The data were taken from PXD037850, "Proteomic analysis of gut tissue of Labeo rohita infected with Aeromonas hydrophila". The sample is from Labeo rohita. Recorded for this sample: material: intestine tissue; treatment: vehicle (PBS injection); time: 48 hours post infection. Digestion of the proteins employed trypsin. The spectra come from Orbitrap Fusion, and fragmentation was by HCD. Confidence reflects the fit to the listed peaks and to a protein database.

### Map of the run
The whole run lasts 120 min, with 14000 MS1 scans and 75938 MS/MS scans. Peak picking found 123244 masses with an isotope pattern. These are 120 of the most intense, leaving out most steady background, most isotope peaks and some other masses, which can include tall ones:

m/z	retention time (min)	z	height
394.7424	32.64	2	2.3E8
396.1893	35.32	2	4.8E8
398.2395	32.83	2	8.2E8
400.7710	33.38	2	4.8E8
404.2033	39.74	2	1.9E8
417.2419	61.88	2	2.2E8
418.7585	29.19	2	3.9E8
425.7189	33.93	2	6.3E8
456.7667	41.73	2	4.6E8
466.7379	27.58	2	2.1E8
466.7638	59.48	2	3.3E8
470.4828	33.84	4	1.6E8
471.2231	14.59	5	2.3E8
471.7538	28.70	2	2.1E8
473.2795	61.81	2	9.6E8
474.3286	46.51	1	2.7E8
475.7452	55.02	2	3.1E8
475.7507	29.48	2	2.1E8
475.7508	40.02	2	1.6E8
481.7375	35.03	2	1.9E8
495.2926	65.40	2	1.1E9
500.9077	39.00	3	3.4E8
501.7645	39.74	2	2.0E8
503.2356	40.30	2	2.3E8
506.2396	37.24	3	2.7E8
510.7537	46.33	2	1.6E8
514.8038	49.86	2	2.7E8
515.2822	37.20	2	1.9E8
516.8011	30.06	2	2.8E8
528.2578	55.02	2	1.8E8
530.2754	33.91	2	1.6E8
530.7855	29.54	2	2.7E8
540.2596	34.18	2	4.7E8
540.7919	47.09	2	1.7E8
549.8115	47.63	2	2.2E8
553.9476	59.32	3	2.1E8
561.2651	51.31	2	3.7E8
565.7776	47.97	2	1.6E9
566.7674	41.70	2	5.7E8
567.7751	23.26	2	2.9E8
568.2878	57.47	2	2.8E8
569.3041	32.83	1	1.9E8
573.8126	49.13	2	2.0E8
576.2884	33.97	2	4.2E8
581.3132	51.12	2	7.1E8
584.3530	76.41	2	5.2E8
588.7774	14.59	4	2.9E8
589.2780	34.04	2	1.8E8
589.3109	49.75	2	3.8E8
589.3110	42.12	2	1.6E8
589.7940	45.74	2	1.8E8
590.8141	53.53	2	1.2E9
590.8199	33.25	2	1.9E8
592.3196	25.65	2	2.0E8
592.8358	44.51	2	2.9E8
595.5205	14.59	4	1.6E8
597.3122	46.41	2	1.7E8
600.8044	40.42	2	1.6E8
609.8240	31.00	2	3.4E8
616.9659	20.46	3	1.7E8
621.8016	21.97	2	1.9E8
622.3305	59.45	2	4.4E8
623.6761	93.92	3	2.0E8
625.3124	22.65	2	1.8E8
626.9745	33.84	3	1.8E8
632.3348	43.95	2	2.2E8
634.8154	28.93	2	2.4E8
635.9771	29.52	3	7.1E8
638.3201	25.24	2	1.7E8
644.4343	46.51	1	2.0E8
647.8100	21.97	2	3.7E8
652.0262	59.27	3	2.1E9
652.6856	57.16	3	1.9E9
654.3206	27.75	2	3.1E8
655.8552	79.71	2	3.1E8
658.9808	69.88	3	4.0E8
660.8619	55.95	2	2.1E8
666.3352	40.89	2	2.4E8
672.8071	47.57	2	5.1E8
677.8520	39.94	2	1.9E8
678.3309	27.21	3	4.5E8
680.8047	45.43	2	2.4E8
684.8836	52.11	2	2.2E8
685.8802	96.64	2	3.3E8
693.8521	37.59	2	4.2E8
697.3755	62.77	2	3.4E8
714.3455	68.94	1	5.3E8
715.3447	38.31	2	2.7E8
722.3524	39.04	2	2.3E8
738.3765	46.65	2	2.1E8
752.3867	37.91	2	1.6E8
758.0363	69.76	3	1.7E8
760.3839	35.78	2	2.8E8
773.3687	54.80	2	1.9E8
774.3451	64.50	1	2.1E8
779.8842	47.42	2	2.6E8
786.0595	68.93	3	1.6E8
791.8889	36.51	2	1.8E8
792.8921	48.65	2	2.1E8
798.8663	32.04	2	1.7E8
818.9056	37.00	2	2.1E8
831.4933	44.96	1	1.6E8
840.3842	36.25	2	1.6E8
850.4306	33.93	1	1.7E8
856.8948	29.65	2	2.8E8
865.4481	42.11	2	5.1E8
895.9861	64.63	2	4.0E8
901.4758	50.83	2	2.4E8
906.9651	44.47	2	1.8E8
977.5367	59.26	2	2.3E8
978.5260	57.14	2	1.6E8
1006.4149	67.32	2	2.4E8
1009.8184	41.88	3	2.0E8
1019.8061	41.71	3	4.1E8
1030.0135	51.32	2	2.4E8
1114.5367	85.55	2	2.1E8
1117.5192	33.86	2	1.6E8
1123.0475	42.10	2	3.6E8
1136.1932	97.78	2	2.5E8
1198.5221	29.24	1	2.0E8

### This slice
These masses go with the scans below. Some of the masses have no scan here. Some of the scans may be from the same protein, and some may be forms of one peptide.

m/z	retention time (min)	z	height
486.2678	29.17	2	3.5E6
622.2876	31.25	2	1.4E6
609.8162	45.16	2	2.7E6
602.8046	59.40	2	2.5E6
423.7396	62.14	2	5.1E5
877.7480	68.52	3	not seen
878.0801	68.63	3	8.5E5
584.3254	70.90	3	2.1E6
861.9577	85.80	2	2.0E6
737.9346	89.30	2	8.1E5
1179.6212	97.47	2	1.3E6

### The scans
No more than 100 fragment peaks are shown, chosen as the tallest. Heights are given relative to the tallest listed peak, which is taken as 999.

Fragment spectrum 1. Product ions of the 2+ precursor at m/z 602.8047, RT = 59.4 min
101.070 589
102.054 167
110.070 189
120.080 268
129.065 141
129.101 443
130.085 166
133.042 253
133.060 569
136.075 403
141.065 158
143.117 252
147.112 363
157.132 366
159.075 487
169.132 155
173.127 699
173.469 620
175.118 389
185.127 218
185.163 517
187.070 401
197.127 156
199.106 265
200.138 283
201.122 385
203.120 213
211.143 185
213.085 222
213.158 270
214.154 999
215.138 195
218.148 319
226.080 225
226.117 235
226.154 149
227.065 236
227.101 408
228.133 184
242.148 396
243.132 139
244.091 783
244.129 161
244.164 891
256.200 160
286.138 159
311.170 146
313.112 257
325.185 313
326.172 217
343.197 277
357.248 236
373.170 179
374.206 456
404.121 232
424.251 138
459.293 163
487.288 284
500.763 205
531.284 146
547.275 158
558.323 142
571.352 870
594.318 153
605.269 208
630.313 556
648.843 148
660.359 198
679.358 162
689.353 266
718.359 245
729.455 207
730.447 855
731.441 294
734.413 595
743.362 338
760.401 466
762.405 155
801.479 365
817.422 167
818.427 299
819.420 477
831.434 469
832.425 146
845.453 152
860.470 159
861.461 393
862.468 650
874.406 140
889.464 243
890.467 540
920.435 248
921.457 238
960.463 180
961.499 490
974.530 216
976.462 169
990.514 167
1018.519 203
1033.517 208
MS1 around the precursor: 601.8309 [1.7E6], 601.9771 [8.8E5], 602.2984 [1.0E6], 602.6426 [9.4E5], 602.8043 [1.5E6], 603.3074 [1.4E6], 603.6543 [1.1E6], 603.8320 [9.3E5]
Annotated peaks: y1 +K 147.112; y2 +P 244.164; y3 +I 357.248; y6 +PLY 730.447; y7 +A 801.479; b2 +DQ 244.091; b3 +C[+57.0215] 404.121; y1-H2O 129.101; y1-NH3 130.085; y2-H2O 226.154; b2-H2O 226.080; b2-NH3 227.065; immonium Q 101.070; immonium C(cam) 133.042; immonium Y 136.075
Putative IDs:
#1 DQC[+57.0215]APLYIPK: 90%

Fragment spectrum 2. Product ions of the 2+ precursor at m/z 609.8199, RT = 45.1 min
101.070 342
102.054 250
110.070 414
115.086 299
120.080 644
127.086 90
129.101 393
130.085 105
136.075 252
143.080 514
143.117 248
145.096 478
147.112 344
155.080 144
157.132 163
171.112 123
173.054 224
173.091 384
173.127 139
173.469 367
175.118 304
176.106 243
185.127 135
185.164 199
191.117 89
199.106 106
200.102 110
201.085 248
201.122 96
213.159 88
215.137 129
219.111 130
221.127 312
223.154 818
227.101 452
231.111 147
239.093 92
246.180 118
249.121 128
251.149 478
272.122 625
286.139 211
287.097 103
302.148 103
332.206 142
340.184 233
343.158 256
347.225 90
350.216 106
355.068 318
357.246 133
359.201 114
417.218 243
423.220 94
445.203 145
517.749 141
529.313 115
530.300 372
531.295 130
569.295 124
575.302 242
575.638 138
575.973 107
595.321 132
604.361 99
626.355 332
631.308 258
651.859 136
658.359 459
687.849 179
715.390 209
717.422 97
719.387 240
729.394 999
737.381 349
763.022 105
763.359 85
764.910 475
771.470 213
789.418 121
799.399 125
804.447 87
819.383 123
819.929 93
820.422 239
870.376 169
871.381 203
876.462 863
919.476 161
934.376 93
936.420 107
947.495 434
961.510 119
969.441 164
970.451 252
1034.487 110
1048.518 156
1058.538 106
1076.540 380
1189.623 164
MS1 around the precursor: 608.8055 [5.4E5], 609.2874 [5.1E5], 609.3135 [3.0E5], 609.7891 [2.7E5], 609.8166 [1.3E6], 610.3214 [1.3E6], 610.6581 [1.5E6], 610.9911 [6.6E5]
Annotated peaks: y1 +R 175.118; y3 +NQ 417.218; y4 +L 530.300; y5 +Q 658.359; y6 +A 729.394; y7 +F 876.462; y8 +A 947.495; y9 +E 1076.540; b2 +AA 143.080; b3 +E 272.122; b4 +A 343.158; y9-H2O 1058.538; a2 115.086; immonium Q 101.070; immonium E 102.054; immonium F 120.080
Putative IDs:
#1 AAEAFAQLNQR: 90%

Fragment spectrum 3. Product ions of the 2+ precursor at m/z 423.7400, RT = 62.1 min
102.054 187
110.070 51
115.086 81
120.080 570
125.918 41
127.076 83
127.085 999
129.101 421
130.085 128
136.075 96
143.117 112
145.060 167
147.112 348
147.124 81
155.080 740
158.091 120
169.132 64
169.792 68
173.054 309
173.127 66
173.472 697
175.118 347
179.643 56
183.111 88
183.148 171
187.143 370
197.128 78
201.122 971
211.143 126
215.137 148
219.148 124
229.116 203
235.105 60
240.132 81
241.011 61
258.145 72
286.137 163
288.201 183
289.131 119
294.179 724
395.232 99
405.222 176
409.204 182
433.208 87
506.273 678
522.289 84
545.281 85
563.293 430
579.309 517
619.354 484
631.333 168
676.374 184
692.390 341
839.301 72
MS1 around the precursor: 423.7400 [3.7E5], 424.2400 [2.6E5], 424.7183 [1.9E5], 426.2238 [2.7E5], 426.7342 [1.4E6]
Annotated peaks: y1 +K 147.112; y2 +F 294.179; y3 +D 409.204; y4 +I 522.289; y5 +G 579.309; y6 +L 692.390; b2 +GP 155.080; y1-H2O 129.101; y1-NH3 130.085; a2 127.085; internal GID 286.137; immonium F 120.080
Putative IDs:
#1 GPLGIDFK: 99%

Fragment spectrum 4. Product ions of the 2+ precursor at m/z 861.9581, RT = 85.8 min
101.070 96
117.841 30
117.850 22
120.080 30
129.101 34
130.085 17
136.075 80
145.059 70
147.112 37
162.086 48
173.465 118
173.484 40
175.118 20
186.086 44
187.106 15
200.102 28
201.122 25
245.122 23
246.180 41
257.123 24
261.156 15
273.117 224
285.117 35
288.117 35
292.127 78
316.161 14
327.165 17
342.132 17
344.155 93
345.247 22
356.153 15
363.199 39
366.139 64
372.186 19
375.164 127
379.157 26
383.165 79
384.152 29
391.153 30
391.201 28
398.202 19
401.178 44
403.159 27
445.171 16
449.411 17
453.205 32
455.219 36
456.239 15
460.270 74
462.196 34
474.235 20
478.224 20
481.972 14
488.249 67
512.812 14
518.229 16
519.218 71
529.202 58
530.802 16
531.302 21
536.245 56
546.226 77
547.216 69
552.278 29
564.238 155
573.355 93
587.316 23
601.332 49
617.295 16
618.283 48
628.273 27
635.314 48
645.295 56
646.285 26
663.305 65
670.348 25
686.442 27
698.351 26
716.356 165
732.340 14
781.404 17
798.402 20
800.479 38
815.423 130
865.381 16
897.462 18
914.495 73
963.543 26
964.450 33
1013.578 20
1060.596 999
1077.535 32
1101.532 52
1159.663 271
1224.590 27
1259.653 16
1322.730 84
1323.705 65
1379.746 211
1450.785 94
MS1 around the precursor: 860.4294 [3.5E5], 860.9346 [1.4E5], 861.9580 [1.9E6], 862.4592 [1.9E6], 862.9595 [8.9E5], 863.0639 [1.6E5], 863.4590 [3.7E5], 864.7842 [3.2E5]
Annotated peaks: y1 +K 147.112; y2 +V 246.180; y3 +V 345.247; y4 +D 460.270; y5 +L 573.355; y6 +I 686.442; y7 +N 800.479; y8 +Y 963.543; y9 +P 1060.596; y9++ 530.802; y10 +V 1159.663; y11 +Y 1322.730; y12 +G 1379.746; y13 +A 1450.785; b2 +SG 145.059; b3 +Q 273.117; b4 +A 344.155; b5 +G 401.178; b6 +Y 564.238; b7 +V 663.305; y1-H2O 129.101; y1-NH3 130.085; y14-NH3++ 781.404; b5-H2O 383.165; b5-NH3 384.152; b6-H2O 546.226; b6-NH3 547.216; b7-H2O 645.295; b7-NH3 646.285; a3 245.122; a4 316.161; a6 536.245; a7 635.314; internal GQ 186.086; internal QA 200.102; internal GQA 257.123; internal AGY 292.127; internal PYN 375.164; internal NILD 456.239; internal VPYN 474.235; internal PYNI 488.249; internal PYNIL 601.332; internal PYNILD 716.356; immonium Q 101.070; immonium Y 136.075
Putative IDs:
#1 SGQAGYVPYNILDVVK: 99%
Likely interfering peptide: TADIVFLVDGSM[+15.9949]NLGR, charge 2, m/z 862.44; its peaks: y1 175.118; b3 288.117; y8 865.381; y9 964.450; y11 1224.590

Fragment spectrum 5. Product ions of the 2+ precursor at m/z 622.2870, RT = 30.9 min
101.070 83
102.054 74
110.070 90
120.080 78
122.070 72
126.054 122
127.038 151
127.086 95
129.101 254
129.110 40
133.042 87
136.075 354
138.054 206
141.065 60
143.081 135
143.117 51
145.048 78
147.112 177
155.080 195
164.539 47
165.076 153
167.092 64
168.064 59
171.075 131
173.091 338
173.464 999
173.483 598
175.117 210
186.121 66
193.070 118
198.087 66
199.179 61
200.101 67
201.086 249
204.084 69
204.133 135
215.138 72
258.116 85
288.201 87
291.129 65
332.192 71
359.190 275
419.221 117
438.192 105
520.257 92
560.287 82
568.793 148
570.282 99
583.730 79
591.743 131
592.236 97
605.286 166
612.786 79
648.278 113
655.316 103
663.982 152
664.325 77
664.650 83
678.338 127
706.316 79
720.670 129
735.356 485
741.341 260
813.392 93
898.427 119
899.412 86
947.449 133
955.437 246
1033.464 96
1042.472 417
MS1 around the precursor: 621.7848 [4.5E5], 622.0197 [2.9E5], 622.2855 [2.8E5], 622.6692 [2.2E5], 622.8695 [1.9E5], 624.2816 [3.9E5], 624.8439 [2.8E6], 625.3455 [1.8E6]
Annotated peaks: y1 +R 175.117; y2 +L 288.201; y6 678.338; y7 +G 735.356; y8 +Y 898.427; y9 +G 955.437; y10 +S 1042.472; b2 +AE 201.086; a2 173.091; immonium E 102.054; immonium Y 136.075
Putative IDs:
#1 AESGYGSESSLR at M+1: 99%

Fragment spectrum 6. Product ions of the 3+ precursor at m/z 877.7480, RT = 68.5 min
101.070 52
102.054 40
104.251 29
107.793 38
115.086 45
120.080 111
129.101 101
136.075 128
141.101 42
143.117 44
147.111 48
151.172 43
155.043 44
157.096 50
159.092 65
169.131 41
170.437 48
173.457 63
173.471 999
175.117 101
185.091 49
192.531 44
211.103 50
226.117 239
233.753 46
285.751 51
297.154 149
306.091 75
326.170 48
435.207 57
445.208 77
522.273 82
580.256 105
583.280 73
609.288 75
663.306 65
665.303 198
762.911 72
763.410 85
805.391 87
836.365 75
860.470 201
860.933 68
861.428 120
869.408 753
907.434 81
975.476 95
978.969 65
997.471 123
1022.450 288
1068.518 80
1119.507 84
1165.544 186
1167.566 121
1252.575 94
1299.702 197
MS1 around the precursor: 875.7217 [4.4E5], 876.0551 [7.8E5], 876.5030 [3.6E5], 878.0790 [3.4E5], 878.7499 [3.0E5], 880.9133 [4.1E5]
Annotated peaks: y1 +R 175.117; y4 +PSY 522.273; y5 +S 609.288; y7 +PY 869.408; y7++ 435.207; y8 +Q 997.471; y9 +A 1068.518; y10 +P 1165.544; y10++ 583.280; y11 +S 1252.575; y14++ +PPY 805.391; b6 663.306; b8 +MI 907.434; b9 +D 1022.450; b10 +P 1119.507; b8-H2O++ 445.208; internal PAQ 297.154; internal IDP 326.170; internal PHAMID 665.303; immonium Q 101.070; immonium E 102.054; immonium Y 136.075
Putative IDs:
#1 LEDPHAMIDPPYSPAQPYSPSYR: 99%

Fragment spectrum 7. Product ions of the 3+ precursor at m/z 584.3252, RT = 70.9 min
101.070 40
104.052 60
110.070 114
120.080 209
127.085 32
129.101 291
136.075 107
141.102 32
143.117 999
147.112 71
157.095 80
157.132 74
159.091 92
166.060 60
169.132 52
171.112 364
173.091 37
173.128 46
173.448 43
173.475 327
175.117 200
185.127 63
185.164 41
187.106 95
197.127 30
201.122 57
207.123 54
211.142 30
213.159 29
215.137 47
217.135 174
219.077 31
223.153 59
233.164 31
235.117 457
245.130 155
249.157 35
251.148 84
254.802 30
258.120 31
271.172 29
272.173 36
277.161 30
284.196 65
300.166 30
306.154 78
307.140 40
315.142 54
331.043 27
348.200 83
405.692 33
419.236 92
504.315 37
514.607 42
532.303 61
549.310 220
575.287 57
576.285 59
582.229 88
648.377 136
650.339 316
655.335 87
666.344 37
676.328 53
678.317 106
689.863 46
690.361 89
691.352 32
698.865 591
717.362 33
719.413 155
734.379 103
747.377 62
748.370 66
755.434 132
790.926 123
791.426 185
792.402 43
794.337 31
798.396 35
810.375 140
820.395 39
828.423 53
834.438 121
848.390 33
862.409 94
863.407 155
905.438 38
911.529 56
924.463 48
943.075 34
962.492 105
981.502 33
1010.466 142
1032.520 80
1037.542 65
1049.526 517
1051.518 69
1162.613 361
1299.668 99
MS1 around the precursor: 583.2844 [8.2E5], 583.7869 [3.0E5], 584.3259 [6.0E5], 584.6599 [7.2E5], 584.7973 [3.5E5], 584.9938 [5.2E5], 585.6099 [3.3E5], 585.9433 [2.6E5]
Annotated peaks: y1 +R 175.117; y4 +NFL 549.310; y5 +V 648.377; y6 +A 719.413; y7 +D 834.438; y8 +Q 962.492; y9 +S 1049.526; y10 +L 1162.613; y11 +H 1299.668; y11++ 650.339; y12++ +P 698.865; y13++ +A 734.379; y14++ +I 790.926; b2 +AV 171.112; b3 +I 284.196; y2-NH3 271.172; y12-H2O++ 689.863; a2 143.117; internal IA-CO 157.132; internal LS-CO 173.128; internal IA 185.127; internal VI-CO 185.164; internal LS 201.122; internal PH-CO 207.123; internal VI 213.159; internal HL-CO 223.153; internal PH 235.117; internal HL 251.148; internal APH 306.154; internal PHL 348.200; internal IAPH 419.236; internal PHLSQD 678.317; immonium Q 101.070; immonium H 110.070; immonium F 120.080; y14++ isotope 791.426
Putative IDs:
#1 AVIAPHLSQDAVNFLR: 99%

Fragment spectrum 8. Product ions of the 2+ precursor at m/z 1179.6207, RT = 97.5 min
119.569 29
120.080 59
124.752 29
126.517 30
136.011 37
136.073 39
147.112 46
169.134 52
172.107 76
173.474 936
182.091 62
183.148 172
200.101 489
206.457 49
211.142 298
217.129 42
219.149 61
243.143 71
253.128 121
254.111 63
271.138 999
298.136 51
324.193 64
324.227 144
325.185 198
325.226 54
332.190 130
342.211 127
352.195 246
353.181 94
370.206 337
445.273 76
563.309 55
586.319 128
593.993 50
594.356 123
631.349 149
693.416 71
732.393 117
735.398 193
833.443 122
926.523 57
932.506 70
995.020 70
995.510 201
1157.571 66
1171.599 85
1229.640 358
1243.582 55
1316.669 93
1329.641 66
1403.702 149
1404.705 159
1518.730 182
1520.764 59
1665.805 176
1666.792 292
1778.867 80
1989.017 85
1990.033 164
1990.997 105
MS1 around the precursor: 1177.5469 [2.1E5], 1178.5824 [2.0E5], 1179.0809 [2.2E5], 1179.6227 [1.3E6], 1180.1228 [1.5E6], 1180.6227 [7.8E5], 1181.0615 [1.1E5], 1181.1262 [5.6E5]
Annotated peaks: y1 +K 147.112; y3 +NA 332.190; y4 +L 445.273; y5 +W 631.349; y6 +T 732.393; y7 +T 833.443; y8 +V 932.506; y11 +PAE 1229.640; y12 +S 1316.669; y13 +S 1403.702; y14 +D 1518.730; y15 +F 1665.805; y16 +I 1778.867; y18 +PL 1989.017; y18++ 995.020; b2 +QA 200.101; b3 +A 271.138; b4 +V 370.206; b7 +PLI 693.416; b2-H2O 182.091; b3-H2O 253.128; b3-NH3 254.111; b4-H2O 352.195; b4-NH3 353.181; b6-NH3 563.309; a2 172.107; a3 243.143; a4 342.211; internal PL-CO 183.148; internal PL 211.142; internal PAE 298.136; internal PLI 324.227; internal PLIFD 586.319; immonium F 120.080; y13 isotope 1404.705; y18 isotope 1990.033
Putative IDs:
#1 QAAVPLIFDSSPAEVTTWLNAK: 99%

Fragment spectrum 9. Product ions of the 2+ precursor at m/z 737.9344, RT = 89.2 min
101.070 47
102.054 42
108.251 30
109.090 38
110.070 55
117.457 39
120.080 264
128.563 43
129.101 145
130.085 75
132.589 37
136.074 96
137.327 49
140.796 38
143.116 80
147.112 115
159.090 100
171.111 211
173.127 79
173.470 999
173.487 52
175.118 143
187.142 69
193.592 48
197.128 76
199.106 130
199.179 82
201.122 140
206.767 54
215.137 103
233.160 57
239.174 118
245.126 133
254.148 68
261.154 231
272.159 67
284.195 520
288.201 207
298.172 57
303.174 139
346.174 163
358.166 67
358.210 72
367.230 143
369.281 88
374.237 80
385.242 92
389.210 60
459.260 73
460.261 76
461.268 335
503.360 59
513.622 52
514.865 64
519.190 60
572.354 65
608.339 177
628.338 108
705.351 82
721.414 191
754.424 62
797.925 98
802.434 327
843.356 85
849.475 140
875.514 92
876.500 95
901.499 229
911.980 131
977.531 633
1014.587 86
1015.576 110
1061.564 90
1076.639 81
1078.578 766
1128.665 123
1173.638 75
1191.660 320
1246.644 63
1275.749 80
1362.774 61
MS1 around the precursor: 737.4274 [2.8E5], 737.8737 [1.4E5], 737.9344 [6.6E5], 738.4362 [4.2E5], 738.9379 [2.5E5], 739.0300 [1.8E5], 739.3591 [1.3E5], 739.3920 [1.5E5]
Annotated peaks: y1 +K 147.112; y2 +N 261.154; y3 +L 374.237; y4 +S 461.268; y5 +F 608.339; y6 +L 721.414; y7 +Q 849.475; y9 +GA 977.531; y10 +T 1078.578; y11 +L 1191.660; b2 +LG 171.111; b3 +I 284.195; b10 1014.587; y1-H2O 129.101; y1-NH3 130.085; y10-NH3 1061.564; a2 143.116; internal LTG-H2O 254.148; internal LTG 272.159; internal TGAQ 358.166; internal GILT 385.242; immonium Q 101.070; immonium F 120.080
Putative IDs:
#1 LGILTGAQLFSLNK: 99%

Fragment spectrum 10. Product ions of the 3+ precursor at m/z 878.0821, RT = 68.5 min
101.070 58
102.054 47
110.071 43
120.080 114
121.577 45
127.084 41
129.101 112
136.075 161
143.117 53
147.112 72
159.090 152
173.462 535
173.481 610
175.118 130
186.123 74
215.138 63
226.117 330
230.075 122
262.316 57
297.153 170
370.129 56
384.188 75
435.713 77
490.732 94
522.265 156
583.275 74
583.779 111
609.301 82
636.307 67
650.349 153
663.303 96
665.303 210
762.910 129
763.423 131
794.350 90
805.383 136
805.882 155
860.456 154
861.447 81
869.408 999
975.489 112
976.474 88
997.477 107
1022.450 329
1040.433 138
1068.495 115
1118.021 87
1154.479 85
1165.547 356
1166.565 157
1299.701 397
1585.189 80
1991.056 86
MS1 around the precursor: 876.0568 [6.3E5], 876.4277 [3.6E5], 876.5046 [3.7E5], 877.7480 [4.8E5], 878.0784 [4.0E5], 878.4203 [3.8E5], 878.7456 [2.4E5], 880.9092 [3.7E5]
Annotated peaks: y1 +R 175.118; y4 +PSY 522.265; y5 +S 609.301; y7 +PY 869.408; y8 +Q 997.477; y9 +A 1068.495; y10 +P 1165.547; y10++ 583.275; y14++ 805.383; b6 663.303; b7 +M 794.350; b9 +ID 1022.450; y8-NH3++ 490.732; a2 215.138; internal PAQ 297.153; internal SPAQ 384.188; internal PHAMID 665.303; immonium Q 101.070; immonium E 102.054; immonium H 110.071; immonium Y 136.075; y10++ isotope 583.779; y14++ isotope 805.882
Putative IDs:
#1 LEDPHAMIDPPYSPAQPYSPSYR at M+1: 90%

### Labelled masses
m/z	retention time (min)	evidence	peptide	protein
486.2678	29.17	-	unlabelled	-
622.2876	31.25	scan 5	AESGYGSESSLR at M+1	Ceramide transfer protein (A0ABQ8MQC4)
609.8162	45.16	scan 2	AAEAFAQLNQR	Epidermal growth factor receptor kinase substrate 8-like protein 2 (A0A498LRM9)
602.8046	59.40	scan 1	DQC[+57.0215]APLYIPK	Epidermal growth factor receptor kinase substrate 8-like protein 2 (A0A498LRM9)
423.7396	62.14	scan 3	GPLGIDFK	Ceramide transfer protein (A0ABQ8MQC4)
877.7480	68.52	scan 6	LEDPHAMIDPPYSPAQPYSPSYR	Epidermal growth factor receptor kinase substrate 8-like protein 2 (A0A498LRM9)
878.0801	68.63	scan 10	LEDPHAMIDPPYSPAQPYSPSYR at M+1	Epidermal growth factor receptor kinase substrate 8-like protein 2 (A0A498LRM9)
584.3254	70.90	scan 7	AVIAPHLSQDAVNFLR	Epidermal growth factor receptor kinase substrate 8-like protein 2 (A0A498LRM9)
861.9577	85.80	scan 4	SGQAGYVPYNILDVVK	Epidermal growth factor receptor kinase substrate 8-like protein 2 (A0A498LRM9)
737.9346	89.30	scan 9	LGILTGAQLFSLNK	Epidermal growth factor receptor kinase substrate 8-like protein 2 (A0A498LRM9)
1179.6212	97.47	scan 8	QAAVPLIFDSSPAEVTTWLNAK	Epidermal growth factor receptor kinase substrate 8-like protein 2 (A0A498LRM9)

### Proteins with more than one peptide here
- Scans 1, 2, 4, 6, 7, 8, 9 and 10: 7 peptides of Epidermal growth factor receptor kinase substrate 8-like protein 2 (ROHU_030451, A0A498LRM9). These scans cover residues 294-304, 384-399, 427-436, 538-576, 625-646 and 656-669 of its 717 residues.
- Scans 3 and 5: 2 peptides of Ceramide transfer protein (H4Q32_002623, A0ABQ8MQC4). These scans cover residues 158-169 and 248-255 of its 699 residues.